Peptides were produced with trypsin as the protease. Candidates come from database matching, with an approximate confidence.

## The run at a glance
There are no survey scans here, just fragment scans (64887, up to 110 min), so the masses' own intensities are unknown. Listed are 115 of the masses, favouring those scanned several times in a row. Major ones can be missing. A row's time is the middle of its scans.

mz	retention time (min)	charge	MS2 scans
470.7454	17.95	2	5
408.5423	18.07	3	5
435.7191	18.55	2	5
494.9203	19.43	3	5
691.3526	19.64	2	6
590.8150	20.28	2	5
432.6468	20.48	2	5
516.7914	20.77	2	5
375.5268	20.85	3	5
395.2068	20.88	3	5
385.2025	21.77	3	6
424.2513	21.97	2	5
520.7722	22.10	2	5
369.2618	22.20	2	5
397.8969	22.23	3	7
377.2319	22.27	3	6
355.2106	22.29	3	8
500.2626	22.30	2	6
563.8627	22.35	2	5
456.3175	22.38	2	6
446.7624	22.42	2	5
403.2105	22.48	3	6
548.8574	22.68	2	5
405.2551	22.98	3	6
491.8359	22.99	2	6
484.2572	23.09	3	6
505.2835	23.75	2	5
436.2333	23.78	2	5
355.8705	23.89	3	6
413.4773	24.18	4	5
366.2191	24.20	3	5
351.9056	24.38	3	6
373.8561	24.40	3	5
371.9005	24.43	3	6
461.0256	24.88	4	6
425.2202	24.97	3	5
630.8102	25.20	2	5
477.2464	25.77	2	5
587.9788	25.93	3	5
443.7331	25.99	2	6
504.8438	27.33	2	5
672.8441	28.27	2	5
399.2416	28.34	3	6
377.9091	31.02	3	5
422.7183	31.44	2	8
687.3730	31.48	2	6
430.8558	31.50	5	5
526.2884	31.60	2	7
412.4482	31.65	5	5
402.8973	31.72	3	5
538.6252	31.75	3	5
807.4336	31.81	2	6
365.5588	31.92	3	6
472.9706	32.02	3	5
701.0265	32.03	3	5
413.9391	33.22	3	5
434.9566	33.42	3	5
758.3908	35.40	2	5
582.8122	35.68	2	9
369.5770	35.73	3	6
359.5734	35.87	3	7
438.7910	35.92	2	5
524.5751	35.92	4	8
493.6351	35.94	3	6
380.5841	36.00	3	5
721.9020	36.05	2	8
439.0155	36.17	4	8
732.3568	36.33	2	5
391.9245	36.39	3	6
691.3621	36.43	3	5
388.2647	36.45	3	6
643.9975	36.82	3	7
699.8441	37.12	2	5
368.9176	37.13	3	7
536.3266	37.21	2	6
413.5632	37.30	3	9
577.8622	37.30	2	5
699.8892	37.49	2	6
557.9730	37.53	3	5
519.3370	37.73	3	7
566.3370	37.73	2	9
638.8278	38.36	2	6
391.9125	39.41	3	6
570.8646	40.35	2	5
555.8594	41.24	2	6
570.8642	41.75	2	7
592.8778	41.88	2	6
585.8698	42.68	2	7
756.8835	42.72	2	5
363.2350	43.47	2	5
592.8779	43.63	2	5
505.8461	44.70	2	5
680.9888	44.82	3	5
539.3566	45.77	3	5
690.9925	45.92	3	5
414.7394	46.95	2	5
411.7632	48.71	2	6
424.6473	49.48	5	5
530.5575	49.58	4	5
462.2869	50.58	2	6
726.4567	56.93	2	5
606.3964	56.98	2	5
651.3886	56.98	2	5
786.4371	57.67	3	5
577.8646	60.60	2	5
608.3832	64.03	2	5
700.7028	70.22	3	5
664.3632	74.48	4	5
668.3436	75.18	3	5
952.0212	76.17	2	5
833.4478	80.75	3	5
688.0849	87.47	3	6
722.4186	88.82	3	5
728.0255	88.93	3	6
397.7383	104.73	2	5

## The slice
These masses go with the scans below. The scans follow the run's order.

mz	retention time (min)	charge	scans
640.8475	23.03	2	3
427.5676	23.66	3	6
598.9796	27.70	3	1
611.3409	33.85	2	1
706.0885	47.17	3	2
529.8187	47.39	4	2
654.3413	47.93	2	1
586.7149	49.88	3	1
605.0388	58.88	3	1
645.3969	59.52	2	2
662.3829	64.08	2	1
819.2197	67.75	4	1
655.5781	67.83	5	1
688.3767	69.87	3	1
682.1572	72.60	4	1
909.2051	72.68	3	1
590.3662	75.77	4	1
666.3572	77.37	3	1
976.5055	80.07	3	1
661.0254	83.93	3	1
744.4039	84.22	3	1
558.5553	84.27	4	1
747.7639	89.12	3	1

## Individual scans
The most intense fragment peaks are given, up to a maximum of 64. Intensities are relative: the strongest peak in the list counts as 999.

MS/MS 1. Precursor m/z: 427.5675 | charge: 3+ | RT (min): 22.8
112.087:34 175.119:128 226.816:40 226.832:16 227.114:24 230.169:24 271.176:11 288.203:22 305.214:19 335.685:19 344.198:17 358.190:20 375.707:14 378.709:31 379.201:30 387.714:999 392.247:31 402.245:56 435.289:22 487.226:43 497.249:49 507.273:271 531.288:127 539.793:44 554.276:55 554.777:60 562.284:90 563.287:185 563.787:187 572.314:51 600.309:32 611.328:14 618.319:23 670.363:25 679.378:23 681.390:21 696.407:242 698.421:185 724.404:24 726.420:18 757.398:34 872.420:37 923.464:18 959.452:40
Ion assignments:
y1 +R: 175.119
y2 +L: 288.203
y3 +N: 402.245
y4 +E: 531.288
y5 2+ +R: 344.198
y6 2+ +S: 387.714
b1 +(tmtpro)-S: 392.247
b2 +D: 507.273
b4 2+ +SR: 375.707
b6 2+ +EN: 497.249
y2-NH3: 271.176
y5-NH3: 670.363
y5-NH3 2+: 335.685
y6-NH3: 757.398
y6-H2O 2+: 378.709
y6-NH3 2+: 379.201
y7-NH3: 872.420
int(SREN): 487.226
imm(R-NH3): 112.087
intact tag: 305.214
Assignment: (tmtpro)-SDSRENLR, 99%

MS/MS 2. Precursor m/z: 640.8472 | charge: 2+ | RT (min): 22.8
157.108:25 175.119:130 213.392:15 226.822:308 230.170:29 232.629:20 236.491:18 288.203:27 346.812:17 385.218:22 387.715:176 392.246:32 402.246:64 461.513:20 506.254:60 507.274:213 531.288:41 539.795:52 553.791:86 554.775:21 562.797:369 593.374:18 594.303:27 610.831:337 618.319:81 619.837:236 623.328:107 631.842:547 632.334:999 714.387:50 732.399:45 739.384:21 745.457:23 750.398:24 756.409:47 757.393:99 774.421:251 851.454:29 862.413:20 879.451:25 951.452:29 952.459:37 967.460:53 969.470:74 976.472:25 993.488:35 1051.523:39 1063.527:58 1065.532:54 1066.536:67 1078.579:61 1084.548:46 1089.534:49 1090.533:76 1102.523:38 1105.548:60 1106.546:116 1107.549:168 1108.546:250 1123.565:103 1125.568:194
The same neutral mass as scan 1, in a different charge state and at about the same time. The peaks in common include scan 1's b1, b2, y1, y2, y3, y4 and y6 2+.
Ion assignments:
y1 +R: 175.119
y2 +L: 288.203
y3 +N: 402.246
y4 +E: 531.288
y6 +SR: 774.421
y6 2+: 387.715
b1 +(tmtpro)-S: 392.246
b2 +D: 507.274
b3 +S: 594.303
b5 +RE: 879.451
b6 +N: 993.488
b7 2+ +L: 553.791
y1-H2O: 157.108
y3-NH3: 385.218
y6-H2O: 756.409
y6-NH3: 757.393
b4-H2O: 732.399
b6-NH3: 976.472
a5: 851.454
prec-H2O 2+: 631.842
prec-NH3 2+: 632.334
Assignment: (tmtpro)-SDSRENLR, 99%

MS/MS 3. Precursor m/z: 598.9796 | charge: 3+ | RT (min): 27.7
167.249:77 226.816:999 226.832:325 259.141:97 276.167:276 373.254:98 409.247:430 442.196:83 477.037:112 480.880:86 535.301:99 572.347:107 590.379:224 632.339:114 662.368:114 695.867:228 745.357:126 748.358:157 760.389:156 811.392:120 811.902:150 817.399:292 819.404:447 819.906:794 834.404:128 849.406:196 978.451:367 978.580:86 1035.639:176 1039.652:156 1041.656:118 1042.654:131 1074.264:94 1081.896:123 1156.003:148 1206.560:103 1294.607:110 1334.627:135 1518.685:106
Ion assignments:
y2 +TR: 276.167
y6: 748.358
y7 +T: 849.406
y8 +E: 978.451
y10 +LD: 1206.560
y11 +Q: 1334.627
b4 2+: 409.247
b9 2+: 695.867
b10 2+ +E: 760.389
y2-NH3: 259.141
b2-NH3: 572.347
Assignment: (tmtpro)-RQLDETSQQETR, 99%

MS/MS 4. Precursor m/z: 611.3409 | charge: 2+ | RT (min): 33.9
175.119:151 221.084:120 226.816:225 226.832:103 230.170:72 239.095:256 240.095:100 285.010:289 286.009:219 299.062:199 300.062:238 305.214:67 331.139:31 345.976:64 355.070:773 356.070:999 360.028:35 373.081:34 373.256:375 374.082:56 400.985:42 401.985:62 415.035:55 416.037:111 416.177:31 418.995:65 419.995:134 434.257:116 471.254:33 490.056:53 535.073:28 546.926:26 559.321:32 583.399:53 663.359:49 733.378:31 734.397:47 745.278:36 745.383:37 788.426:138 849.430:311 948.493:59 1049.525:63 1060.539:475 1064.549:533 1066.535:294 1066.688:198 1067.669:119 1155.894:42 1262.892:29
Ion assignments:
y1 +R: 175.119
y3 +VV: 373.256
y5 +AD: 559.321
y7 +TQ: 788.426
b1 +(tmtpro)-E: 434.257
b3 +TQ: 663.359
b4 +A: 734.397
b5 +D: 849.430
b6 +V: 948.493
y4-NH3: 471.254
intact tag: 305.214
Assignment: (tmtpro)-ETQADVVR, 99%

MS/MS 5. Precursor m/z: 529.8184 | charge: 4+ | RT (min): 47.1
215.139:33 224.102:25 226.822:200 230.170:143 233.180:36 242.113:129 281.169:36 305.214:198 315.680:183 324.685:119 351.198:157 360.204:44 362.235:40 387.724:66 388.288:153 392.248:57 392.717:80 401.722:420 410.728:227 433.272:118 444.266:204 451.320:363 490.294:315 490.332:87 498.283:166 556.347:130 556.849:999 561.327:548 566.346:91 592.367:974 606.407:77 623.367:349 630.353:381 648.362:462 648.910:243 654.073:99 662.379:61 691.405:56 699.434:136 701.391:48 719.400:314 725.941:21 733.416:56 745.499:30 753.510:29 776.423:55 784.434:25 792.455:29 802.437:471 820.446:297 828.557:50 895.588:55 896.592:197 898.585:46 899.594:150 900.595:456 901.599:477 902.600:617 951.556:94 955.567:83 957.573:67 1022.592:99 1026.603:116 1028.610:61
Ion assignments:
y1 +K(tmtpro): 451.320
y2 +D: 566.346
y3 +G: 623.367
y5 2+ +GK(tmtpro): 556.849
y6 2+ +A: 592.367
y7 2+ +L: 648.910
y8 2+ +T: 699.434
b1 +(tmtpro)-G: 362.235
b2 +A: 433.272
b3 +G: 490.294
b4 +A: 561.327
b5 +S: 648.362
b6 +A: 719.400
b7 +T: 820.446
y9-H2O 2+: 725.941
b5-H2O: 630.353
b6-H2O: 701.391
b7-H2O: 802.437
a6: 691.405
a7: 792.455
int(TL): 215.139
int(GK(tmtpro)): 490.332
int(GK(tmtpro)GD): 662.379
intact tag: 305.214
Assignment: (tmtpro)-GAGASATLAGK(tmtpro)GDK(tmtpro), 99%

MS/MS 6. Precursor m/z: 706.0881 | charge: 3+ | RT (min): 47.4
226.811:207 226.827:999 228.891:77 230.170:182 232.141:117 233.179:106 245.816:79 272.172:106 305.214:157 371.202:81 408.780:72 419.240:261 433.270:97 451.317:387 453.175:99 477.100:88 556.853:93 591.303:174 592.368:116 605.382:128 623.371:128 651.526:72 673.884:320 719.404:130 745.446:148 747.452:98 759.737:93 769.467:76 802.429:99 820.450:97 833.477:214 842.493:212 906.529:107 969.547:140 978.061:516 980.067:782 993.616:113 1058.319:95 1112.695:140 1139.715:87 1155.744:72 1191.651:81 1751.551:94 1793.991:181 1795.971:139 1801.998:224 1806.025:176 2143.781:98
Same neutral mass as scan 5, at another charge and at about the same time. The peaks in common include that scan's b2, b6, b7, y1, y3, y5 2+ and y6 2+.
Ion assignments:
y1 +K(tmtpro): 451.317
y3 +GD: 623.371
y5 +GK(tmtpro): 1112.695
y5 2+: 556.853
y6 2+ +A: 592.368
y12 2+: 842.493
b2 +(tmtpro)-GA: 433.270
b6: 719.404
b7 +T: 820.450
b11 2+: 747.452
b13 2+ +GD: 833.477
y10-H2O 2+: 769.467
intact tag: 305.214
Assignment: (tmtpro)-GAGASATLAGK(tmtpro)GDK(tmtpro), 99%

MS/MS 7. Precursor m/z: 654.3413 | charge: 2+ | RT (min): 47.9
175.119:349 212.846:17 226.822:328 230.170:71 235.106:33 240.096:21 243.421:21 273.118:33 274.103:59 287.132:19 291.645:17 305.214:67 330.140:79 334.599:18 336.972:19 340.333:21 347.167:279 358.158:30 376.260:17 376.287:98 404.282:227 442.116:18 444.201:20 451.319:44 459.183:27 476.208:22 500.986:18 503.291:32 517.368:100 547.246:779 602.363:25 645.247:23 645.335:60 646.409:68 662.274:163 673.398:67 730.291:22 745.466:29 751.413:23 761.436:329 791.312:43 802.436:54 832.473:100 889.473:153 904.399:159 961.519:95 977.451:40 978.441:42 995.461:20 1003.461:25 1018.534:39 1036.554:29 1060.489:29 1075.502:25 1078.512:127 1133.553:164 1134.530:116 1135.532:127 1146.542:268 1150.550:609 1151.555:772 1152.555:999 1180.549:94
Ion assignments:
y1 +R: 175.119
y3 +GD: 347.167
y4 +E: 476.208
y5 +A: 547.246
y6 +N(deam): 662.274
y7 +E: 791.312
y8 +L: 904.399
b1 +(tmtpro)-V: 404.282
b2 +L: 517.368
b3 +E: 646.409
b4 +N(deam): 761.436
b5 +A: 832.473
b6 +E: 961.519
b7 +G: 1018.534
y2-NH3: 273.118
y3-NH3: 330.140
y4-NH3: 459.183
y6-NH3: 645.247
a1: 376.287
prec-H2O 2+: 645.335
int(LEN(deam)): 358.158
intact tag: 305.214
Assignment: (tmtpro)-VLEN(deam)AEGDR, 99%

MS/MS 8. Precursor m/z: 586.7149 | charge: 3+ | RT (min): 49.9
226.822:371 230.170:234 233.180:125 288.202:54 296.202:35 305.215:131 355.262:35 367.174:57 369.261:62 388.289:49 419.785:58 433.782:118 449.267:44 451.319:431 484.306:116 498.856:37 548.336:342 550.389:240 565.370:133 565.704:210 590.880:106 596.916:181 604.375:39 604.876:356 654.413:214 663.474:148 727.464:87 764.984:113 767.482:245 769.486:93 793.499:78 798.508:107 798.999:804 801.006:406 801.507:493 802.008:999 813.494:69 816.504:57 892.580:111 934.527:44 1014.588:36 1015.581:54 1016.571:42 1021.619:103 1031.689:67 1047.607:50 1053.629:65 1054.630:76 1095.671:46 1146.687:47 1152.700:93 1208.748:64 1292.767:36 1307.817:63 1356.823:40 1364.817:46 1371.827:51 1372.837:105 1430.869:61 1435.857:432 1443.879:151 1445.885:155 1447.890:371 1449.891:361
Ion assignments:
y1 +K(tmtpro): 451.319
y2 +V: 550.389
y3 +L: 663.474
y5 +TQ: 892.580
y6 +E: 1021.619
b1 2+ +(tmtpro)-K(tmtpro): 369.261
b2 2+ +E: 433.782
b3 2+ +T: 484.306
b4 +Q: 1095.671
b4 2+: 548.336
b5 +L: 1208.748
b5 2+: 604.876
b6 +V: 1307.817
b6 2+: 654.413
intact tag: 305.215
Assignment: (tmtpro)-K(tmtpro)ETQLVK(tmtpro), 99%

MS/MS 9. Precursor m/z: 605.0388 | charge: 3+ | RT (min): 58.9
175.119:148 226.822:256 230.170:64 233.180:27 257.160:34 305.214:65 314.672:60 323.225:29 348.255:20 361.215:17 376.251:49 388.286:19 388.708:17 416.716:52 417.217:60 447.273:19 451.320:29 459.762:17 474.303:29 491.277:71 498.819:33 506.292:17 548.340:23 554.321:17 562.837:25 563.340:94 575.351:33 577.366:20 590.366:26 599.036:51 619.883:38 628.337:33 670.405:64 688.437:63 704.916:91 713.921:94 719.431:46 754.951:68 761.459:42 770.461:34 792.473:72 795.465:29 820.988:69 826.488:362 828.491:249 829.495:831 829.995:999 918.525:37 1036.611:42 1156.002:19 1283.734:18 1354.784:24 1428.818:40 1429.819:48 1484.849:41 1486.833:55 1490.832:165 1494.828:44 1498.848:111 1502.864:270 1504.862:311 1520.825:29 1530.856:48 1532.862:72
Ion assignments:
y1 +R: 175.119
y4 +SIV: 474.303
y5 +T: 575.351
y6 +L: 688.437
y8 +TE: 918.525
y8 2+: 459.762
y10 2+ +SK(tmtpro): 719.431
b1 +(tmtpro)-A: 376.251
b4 2+ +SK(tmtpro)T: 498.819
b5 2+ +E: 563.340
b6 2+ +L: 619.883
b7 2+ +T: 670.405
b8 2+ +S: 713.921
b9 2+ +I: 770.461
y2-NH3: 257.160
b8-H2O 2+: 704.916
b9-H2O 2+: 761.459
a1: 348.255
prec-H2O 3+: 599.036
intact tag: 305.214
Assignment: (tmtpro)-ASK(tmtpro)TELTSIVR, 99%

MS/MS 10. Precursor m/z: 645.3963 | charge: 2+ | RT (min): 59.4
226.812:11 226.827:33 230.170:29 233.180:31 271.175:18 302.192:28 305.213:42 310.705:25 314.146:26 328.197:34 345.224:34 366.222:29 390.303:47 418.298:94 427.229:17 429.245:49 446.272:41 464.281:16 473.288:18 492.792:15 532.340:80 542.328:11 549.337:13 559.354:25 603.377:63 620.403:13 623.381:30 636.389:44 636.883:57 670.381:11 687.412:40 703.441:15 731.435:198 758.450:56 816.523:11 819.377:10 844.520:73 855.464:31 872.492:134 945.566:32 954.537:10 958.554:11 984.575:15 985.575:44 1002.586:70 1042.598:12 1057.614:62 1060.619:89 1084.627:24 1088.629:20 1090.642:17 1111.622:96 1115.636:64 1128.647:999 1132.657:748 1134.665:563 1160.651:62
Ion assignments:
y3 +GIR: 345.224
y4 +T: 446.272
y5 +I: 559.354
y6 +Q: 687.412
y7 +A: 758.450
y8 +N: 872.492
b1 +(tmtpro)-L: 418.298
b2 +N: 532.340
b3 +A: 603.377
b4 +Q: 731.435
b5 +I: 844.520
b6 +T: 945.566
b7 +G: 1002.586
y2-NH3: 271.175
y3-NH3: 328.197
y4-NH3: 429.245
y5-NH3: 542.328
y6-NH3: 670.381
y8-NH3: 855.464
b7-H2O: 984.575
a1: 390.303
a4: 703.441
a5: 816.523
prec-H2O 2+: 636.389
prec-NH3 2+: 636.883
int(NAQ): 314.146
int(NAQI): 427.229
intact tag: 305.213
Assignment: (tmtpro)-LNAQITGIR, 99%

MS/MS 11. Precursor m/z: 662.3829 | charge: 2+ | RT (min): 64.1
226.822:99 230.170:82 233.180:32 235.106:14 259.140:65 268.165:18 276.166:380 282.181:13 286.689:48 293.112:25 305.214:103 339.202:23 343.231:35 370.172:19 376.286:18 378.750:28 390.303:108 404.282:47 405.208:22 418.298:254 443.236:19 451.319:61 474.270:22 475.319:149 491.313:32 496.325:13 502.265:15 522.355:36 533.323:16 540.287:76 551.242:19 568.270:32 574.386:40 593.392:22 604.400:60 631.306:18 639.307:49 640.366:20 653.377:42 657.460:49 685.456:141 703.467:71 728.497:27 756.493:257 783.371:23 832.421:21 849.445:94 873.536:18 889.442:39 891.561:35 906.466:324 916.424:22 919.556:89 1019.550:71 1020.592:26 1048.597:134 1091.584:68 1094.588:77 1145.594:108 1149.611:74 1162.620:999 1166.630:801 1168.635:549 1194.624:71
Ion assignments:
y2 +TR: 276.166
y3 +E: 405.208
y4 +Y: 568.270
y5 +A: 639.307
y7 +PL: 849.445
y8 +G: 906.466
b1 +(tmtpro)-L: 418.298
b2 +G: 475.319
b4 +PL: 685.456
b5 +A: 756.493
b6 +Y: 919.556
b7 +E: 1048.597
y2-NH3: 259.140
y4-NH3: 551.242
y7-NH3: 832.421
y8-NH3: 889.442
a1: 390.303
a4: 657.460
a5: 728.497
a6: 891.561
prec-H2O 2+: 653.377
int(GPL): 268.165
int(PLA): 282.181
int(GPLA): 339.202
intact tag: 305.214
Assignment: (tmtpro)-LGPLAYETR, 99%

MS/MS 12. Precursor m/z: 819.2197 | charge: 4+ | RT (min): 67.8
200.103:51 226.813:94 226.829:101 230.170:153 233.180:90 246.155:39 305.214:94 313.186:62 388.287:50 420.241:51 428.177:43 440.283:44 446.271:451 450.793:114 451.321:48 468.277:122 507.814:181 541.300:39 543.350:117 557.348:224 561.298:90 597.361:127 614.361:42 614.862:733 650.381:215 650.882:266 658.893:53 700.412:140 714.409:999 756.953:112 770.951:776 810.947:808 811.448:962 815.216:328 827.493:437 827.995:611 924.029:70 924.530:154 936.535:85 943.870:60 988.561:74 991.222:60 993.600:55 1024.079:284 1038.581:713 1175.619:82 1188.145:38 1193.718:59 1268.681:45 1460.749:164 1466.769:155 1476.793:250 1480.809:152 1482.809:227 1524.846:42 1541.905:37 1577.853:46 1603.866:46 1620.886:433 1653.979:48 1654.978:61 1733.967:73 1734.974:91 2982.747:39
Ion assignments:
y2 +AR: 246.155
y4 +TV: 446.271
y5 +D: 561.298
y6 +K(tmtpro): 993.600
y8 +SL: 1193.718
y8 2+: 597.361
y12: 1620.886
y12 2+: 810.947
y13 +L: 1733.967
y14 2+ +L: 924.029
b1 +(tmtpro)-Y: 468.277
b2 2+ +K(tmtpro): 450.793
b3 2+ +N: 507.814
b4 2+ +V: 557.348
b5 2+ +D: 614.862
b6 2+ +A: 650.381
b7 2+ +Q: 714.409
b8 2+ +L: 770.951
b9 +L: 1653.979
b9 2+: 827.493
y12-NH3: 1603.866
a1: 440.283
int(AQ): 200.103
int(AQL): 313.186
int(PSNE): 428.177
intact tag: 305.214
b6 2+ 13C: 650.882
y12 2+ 13C: 811.448
b9 2+ 13C: 827.995
y14 2+ 13C: 924.530
b9 13C: 1654.978
y13 13C: 1734.974
Assignment: (tmtpro)-YK(tmtpro)NVDAQLLPSNESLK(tmtpro)DTVAR, 99%

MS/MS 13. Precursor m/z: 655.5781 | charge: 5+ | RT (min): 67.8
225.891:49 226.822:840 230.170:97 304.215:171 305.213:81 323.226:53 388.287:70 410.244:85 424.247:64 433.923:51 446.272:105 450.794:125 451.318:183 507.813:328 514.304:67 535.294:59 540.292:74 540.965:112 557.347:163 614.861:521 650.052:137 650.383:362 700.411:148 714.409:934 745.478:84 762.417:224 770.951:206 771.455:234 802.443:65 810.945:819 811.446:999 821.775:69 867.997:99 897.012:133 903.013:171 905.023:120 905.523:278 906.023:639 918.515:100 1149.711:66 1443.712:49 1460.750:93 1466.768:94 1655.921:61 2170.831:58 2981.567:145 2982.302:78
Same neutral mass as scan 12, in a different charge state and at about the same time. Shared peaks include that scan's b3 2+, b4 2+, b5 2+, b6 2+, b7 2+, b8 2+, y4 and y12 2+.
Ion assignments:
y4: 446.272
y11 2+: 762.417
y12 2+ +P: 810.945
y12 3+: 540.965
b2 2+ +(tmtpro)-YK(tmtpro): 450.794
b3 2+ +N: 507.813
b4 2+ +V: 557.347
b5 2+ +D: 614.861
b6 2+ +A: 650.383
b7 2+ +Q: 714.409
b8 2+ +L: 770.951
intact tag: 305.213
b8 2+ 13C: 771.455
y12 2+ 13C: 811.446
Assignment: (tmtpro)-YK(tmtpro)NVDAQLLPSNESLK(tmtpro)DTVAR, 99%

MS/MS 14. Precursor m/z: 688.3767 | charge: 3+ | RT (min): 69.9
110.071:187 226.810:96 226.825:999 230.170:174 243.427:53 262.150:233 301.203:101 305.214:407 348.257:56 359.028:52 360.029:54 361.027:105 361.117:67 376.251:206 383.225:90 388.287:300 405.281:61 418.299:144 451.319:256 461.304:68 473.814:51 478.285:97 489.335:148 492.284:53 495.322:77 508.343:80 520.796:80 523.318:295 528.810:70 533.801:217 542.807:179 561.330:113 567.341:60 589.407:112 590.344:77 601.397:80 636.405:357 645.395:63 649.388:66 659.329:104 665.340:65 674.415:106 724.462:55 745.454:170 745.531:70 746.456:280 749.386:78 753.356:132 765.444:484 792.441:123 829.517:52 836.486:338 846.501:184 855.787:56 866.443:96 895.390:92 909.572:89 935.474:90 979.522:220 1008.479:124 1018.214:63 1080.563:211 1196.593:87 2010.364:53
Ion assignments:
y2 +SR: 262.150
y7: 753.356
y8 +I: 866.443
y9 +L: 979.522
y10 +T: 1080.563
b3 +(tmtpro)-QAG: 561.330
b4 +I: 674.415
b5 +A: 745.454
b6 +T: 846.501
b7 2+ +H: 492.284
b8 2+ +T: 542.807
b8-H2O 2+: 533.801
b9-H2O 2+: 590.344
a1: 405.281
imm(H): 110.071
intact tag: 305.214
Assignment: (tmtpro)-QAGIATHTLIASAFDSR, 95%

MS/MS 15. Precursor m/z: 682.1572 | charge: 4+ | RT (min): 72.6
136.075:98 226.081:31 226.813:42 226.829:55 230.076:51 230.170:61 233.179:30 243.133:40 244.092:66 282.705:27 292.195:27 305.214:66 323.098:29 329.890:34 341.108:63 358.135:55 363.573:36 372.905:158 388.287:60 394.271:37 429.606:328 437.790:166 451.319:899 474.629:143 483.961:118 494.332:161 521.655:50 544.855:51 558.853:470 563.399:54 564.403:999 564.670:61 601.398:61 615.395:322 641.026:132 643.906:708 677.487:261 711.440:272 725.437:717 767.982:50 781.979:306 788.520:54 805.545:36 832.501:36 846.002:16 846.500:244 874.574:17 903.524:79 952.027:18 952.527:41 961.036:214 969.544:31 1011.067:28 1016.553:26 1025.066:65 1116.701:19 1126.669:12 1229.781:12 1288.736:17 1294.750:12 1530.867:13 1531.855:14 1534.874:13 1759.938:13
Ion assignments:
y1 +K(tmtpro): 451.319
y2 +L: 564.403
y2 2+: 282.705
y3 +L: 677.487
y4 +Q: 805.545
b2 +(tmtpro)-HK(tmtpro): 874.574
b2 2+: 437.790
b2 3+: 292.195
b3 2+ +I: 494.332
b3 3+: 329.890
b4 +E: 1116.701
b4 2+: 558.853
b4 3+: 372.905
b5 +I: 1229.781
b5 2+: 615.395
b6 2+ +G: 643.906
b6 3+: 429.606
b7 2+ +Y: 725.437
b7 3+: 483.961
b8 2+ +L: 781.979
b8 3+: 521.655
b9 2+ +E: 846.500
b9 3+: 564.670
b10 2+ +N: 903.524
b11 2+ +D: 961.036
b11 3+: 641.026
b12 2+ +Q: 1025.066
y4-NH3: 788.520
b11-H2O 2+: 952.027
b11-NH3 2+: 952.527
b12-NH3 2+: 1016.553
int(EN-H2O): 226.081
int(ND): 230.076
int(IE): 243.133
int(EN): 244.092
int(NDQ): 358.135
imm(Y): 136.075
intact tag: 305.214
Assignment: (tmtpro)-HK(tmtpro)IEIGYLENDQLLK(tmtpro), 99%

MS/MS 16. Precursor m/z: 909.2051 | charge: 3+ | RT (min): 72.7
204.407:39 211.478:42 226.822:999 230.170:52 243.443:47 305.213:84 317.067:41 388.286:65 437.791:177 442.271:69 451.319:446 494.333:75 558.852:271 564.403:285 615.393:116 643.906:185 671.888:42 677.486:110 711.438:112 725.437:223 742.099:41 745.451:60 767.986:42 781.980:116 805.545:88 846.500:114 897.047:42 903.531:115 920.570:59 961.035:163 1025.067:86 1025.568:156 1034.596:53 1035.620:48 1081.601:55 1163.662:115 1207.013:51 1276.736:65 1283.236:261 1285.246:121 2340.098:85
Same neutral mass as scan 15, in a different charge state and at about the same time. Shared peaks include that scan's b8 2+, b9 2+, b11 2+, b12 2+, y1, y2, y3 and y4.
Ion assignments:
y1 +K(tmtpro): 451.319
y2 +L: 564.403
y3 +L: 677.486
y4 +Q: 805.545
y5 +D: 920.570
y7 +EN: 1163.662
y8 +L: 1276.736
b1 +(tmtpro)-H: 442.271
b2 2+ +K(tmtpro): 437.791
b3 2+ +I: 494.333
b4 2+ +E: 558.852
b5 2+ +I: 615.393
b6 2+ +G: 643.906
b7 2+ +Y: 725.437
b8 2+ +L: 781.980
b9 2+ +E: 846.500
b11 2+ +ND: 961.035
b12 2+ +Q: 1025.067
b13 2+ +L: 1081.601
intact tag: 305.213
b12 2+ 13C: 1025.568
Assignment: (tmtpro)-HK(tmtpro)IEIGYLENDQLLK(tmtpro), 99%

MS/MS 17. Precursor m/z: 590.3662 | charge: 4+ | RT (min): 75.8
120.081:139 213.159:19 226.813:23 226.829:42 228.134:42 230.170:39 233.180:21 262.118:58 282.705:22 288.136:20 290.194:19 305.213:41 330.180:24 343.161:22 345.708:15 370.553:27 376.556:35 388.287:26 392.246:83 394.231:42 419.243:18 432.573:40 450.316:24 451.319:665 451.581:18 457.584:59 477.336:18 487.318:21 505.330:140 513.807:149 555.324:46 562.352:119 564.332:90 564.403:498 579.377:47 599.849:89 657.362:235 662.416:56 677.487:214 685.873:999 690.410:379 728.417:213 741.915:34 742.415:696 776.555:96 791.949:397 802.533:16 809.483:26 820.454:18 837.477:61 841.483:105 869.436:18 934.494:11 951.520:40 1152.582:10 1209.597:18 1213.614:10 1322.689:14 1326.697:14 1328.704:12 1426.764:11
Ion assignments:
y1 +K(tmtpro): 451.319
y2 +I: 564.403
y2 2+: 282.705
y3 +L: 677.487
y4 +V: 776.555
b1 +(tmtpro)-S: 392.246
b4 2+ +SDK(tmtpro): 513.807
b5 2+ +T: 564.332
b6 2+ +A: 599.849
b7 2+ +N(deam): 657.362
b8 2+ +G: 685.873
b9 2+ +I: 742.415
b10 2+ +V: 791.949
b11 2+ +V: 841.483
b5-H2O 2+: 555.324
int(IV): 213.159
intact tag: 305.213
Assignment: (tmtpro)-SSDK(tmtpro)TAN(deam)GIVVLIK(tmtpro), 99%

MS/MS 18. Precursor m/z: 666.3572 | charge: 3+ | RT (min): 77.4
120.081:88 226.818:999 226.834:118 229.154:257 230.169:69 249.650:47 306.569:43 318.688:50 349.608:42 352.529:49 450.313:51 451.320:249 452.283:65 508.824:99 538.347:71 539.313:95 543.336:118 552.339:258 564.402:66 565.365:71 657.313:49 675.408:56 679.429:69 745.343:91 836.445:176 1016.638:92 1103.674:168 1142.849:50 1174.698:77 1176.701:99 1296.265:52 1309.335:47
Ion assignments:
y1 +K(tmtpro): 451.320
y2 +L: 564.402
y3 +D: 679.429
b1 +(tmtpro)-F: 452.283
b2 +S: 539.313
b5 +PAE: 836.445
imm(F): 120.081
Assignment: (tmtpro)-FSPAEFSTM(ox)DLK(tmtpro), 99%

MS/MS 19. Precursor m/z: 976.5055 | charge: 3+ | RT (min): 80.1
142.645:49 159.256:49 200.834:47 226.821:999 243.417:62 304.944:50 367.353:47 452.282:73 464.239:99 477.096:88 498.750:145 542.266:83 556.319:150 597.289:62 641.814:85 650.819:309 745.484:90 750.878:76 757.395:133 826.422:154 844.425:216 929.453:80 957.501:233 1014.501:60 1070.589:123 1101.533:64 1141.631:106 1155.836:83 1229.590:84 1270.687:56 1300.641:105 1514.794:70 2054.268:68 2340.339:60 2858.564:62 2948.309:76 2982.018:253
Ion assignments:
y5: 556.319
y7 +SN: 757.395
y8 +S: 844.425
y9 +I: 957.501
y10 +I: 1070.589
y11 +A: 1141.631
y15: 1514.794
b1 +(tmtpro)-F: 452.282
b5: 826.422
b7 +TS: 1014.501
b8 +S: 1101.533
b9 +Q: 1229.590
b10 +A: 1300.641
Assignment: (tmtpro)-FTGSETSSQALSSAQAIISSNPGLNR, 99%

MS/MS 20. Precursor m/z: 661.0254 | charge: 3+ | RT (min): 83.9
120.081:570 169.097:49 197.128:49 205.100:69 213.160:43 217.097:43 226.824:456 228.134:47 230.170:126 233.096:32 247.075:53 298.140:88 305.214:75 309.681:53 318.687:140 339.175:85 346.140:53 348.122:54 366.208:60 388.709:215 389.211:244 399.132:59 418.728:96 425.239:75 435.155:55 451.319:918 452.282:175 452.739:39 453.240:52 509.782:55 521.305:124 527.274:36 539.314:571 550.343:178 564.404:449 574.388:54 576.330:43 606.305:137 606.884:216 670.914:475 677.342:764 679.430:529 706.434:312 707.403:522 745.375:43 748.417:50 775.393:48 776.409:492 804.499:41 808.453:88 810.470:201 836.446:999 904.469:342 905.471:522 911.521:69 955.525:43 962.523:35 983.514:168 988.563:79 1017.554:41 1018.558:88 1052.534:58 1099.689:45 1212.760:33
Relative to scan 18, this peptide measures about 16.00 Da lighter. Shared peaks include scan 18's b1, b2, b5, y1, y2 and y3.
Ion assignments:
y1 +K(tmtpro): 451.319
y2 +L: 564.404
y3 +D: 679.430
y4 +M: 810.470
y5 +T: 911.521
b1 +(tmtpro)-F: 452.282
b2 +S: 539.314
b4 +PA: 707.403
b5 +E: 836.446
b6 +F: 983.514
b2-H2O: 521.305
b7-H2O: 1052.534
a5: 808.453
a6: 955.525
int(PA): 169.097
int(TM-CO): 205.100
int(TM): 233.096
int(MD): 247.075
int(PAE): 298.140
int(TMD): 348.122
int(STMD): 435.155
imm(F): 120.081
intact tag: 305.214
Assignment: (tmtpro)-FSPAEFSTMDLK(tmtpro), 99%

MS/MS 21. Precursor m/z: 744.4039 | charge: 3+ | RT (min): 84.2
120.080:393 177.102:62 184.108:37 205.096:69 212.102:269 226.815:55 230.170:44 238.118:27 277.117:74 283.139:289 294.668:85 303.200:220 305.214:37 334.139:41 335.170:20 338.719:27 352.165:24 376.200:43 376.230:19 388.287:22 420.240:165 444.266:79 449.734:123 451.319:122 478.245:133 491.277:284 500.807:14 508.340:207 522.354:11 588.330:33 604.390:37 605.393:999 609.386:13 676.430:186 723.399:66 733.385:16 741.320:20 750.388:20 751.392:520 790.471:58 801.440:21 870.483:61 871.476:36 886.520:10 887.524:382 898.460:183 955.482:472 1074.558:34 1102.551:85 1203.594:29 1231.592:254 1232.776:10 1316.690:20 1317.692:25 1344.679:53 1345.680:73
Ion assignments:
y1 +K(tmtpro): 451.319
y2 +G: 508.340
y3 +P: 605.393
y3 2+: 303.200
y4 +A: 676.430
y4 2+: 338.719
y5 +N: 790.471
y6 +P: 887.524
y6 2+: 444.266
y7 2+ +I: 500.807
b1 +(tmtpro)-D: 420.240
b2 +A: 491.277
b3 +P: 588.330
b4 +Y: 751.392
b5 +F: 898.460
b6 +G: 955.482
b7 +F: 1102.551
b8 +E: 1231.592
b9 +I: 1344.679
b4-H2O: 733.385
a4: 723.399
a7: 1074.558
a8: 1203.594
int(FG-CO): 177.102
int(PN-CO): 184.108
int(FG): 205.096
int(PN): 212.102
int(FE): 277.117
int(PNA): 283.139
int(GFE): 334.139
int(FGF): 352.165
int(PYFGFE): 741.320
imm(F): 120.080
intact tag: 305.214
b9 13C: 1345.680
Assignment: (tmtpro)-DAPYFGFEIPNAPGK(tmtpro), 99%

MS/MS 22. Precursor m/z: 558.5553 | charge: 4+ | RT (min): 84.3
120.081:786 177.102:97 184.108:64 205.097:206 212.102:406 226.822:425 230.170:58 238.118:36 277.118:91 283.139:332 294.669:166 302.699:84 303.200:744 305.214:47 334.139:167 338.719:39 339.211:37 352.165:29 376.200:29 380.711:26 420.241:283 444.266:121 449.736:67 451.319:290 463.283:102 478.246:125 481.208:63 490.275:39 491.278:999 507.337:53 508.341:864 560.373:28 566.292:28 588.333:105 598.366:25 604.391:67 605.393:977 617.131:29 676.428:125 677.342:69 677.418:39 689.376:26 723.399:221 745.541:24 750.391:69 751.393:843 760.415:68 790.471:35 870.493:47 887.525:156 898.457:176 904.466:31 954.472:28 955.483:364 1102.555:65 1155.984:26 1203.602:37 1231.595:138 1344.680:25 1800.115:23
Same neutral mass as scan 21, in a different charge state and at about the same time. The peaks in common include that scan's y2, y3, y3 2+, y4, y4 2+, y5, y6 and y6 2+.
Ion assignments:
y1 +K(tmtpro): 451.319
y2 +G: 508.341
y3 +P: 605.393
y3 2+: 303.200
y4 +A: 676.428
y4 2+: 338.719
y5 +N: 790.471
y6 +P: 887.525
y6 2+: 444.266
b1 +(tmtpro)-D: 420.241
b2 +A: 491.278
b3 +P: 588.333
b4 +Y: 751.393
b5 +F: 898.457
b6 +G: 955.483
b7 +F: 1102.555
b8 +E: 1231.595
b9 +I: 1344.680
y6-NH3: 870.493
a2: 463.283
a4: 723.399
a8: 1203.602
int(FG-CO): 177.102
int(PN-CO): 184.108
int(FG): 205.097
int(PN): 212.102
int(FE): 277.118
int(PNA): 283.139
int(GFE): 334.139
int(FGF): 352.165
int(FGFE): 481.208
imm(F): 120.081
intact tag: 305.214
Assignment: (tmtpro)-DAPYFGFEIPNAPGK(tmtpro), 99%

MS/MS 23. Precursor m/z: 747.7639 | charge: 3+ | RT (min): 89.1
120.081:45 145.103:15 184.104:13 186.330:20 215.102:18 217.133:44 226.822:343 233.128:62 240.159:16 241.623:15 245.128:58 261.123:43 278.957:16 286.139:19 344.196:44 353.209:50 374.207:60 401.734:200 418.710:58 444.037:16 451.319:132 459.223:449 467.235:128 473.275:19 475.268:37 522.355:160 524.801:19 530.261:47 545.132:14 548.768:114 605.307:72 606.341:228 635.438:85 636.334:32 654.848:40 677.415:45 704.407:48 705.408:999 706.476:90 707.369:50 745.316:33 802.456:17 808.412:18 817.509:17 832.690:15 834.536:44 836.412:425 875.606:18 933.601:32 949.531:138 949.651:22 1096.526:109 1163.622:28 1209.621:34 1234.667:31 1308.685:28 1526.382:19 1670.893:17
Ion assignments:
y1 +K(tmtpro): 451.319
y2 +A: 522.355
y3 +L: 635.438
y4 +A: 706.476
y5 +Q: 834.536
y6 +V: 933.601
b3 +(tmtpro)-EAM: 636.334
b4 +A: 707.369
b5 +E: 836.412
b7 +PY: 1096.526
b8 +L: 1209.621
b9 +V: 1308.685
y5-NH3: 817.509
a5: 808.412
int(PYL): 374.207
int(PYLV): 473.275
Assignment: (tmtpro)-EAMAEPYLVVQALAK(tmtpro), 99%

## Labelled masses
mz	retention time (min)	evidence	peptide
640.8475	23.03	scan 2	(tmtpro)-SDSRENLR
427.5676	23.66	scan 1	(tmtpro)-SDSRENLR
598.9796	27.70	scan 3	(tmtpro)-RQLDETSQQETR
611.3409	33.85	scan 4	(tmtpro)-ETQADVVR
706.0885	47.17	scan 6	(tmtpro)-GAGASATLAGK(tmtpro)GDK(tmtpro)
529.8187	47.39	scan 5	(tmtpro)-GAGASATLAGK(tmtpro)GDK(tmtpro)
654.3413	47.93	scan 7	(tmtpro)-VLEN(deam)AEGDR
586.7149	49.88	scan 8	(tmtpro)-K(tmtpro)ETQLVK(tmtpro)
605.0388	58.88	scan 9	(tmtpro)-ASK(tmtpro)TELTSIVR
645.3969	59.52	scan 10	(tmtpro)-LNAQITGIR
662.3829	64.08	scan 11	(tmtpro)-LGPLAYETR
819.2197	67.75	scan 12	(tmtpro)-YK(tmtpro)NVDAQLLPSNESLK(tmtpro)DTVAR
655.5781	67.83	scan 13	(tmtpro)-YK(tmtpro)NVDAQLLPSNESLK(tmtpro)DTVAR
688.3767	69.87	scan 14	(tmtpro)-QAGIATHTLIASAFDSR
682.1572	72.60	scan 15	(tmtpro)-HK(tmtpro)IEIGYLENDQLLK(tmtpro)
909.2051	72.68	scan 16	(tmtpro)-HK(tmtpro)IEIGYLENDQLLK(tmtpro)
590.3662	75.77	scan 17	(tmtpro)-SSDK(tmtpro)TAN(deam)GIVVLIK(tmtpro)
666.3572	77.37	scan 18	(tmtpro)-FSPAEFSTM(ox)DLK(tmtpro)
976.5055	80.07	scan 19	(tmtpro)-FTGSETSSQALSSAQAIISSNPGLNR
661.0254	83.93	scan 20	(tmtpro)-FSPAEFSTMDLK(tmtpro)
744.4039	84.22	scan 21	(tmtpro)-DAPYFGFEIPNAPGK(tmtpro)
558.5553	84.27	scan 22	(tmtpro)-DAPYFGFEIPNAPGK(tmtpro)
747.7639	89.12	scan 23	(tmtpro)-EAMAEPYLVVQALAK(tmtpro)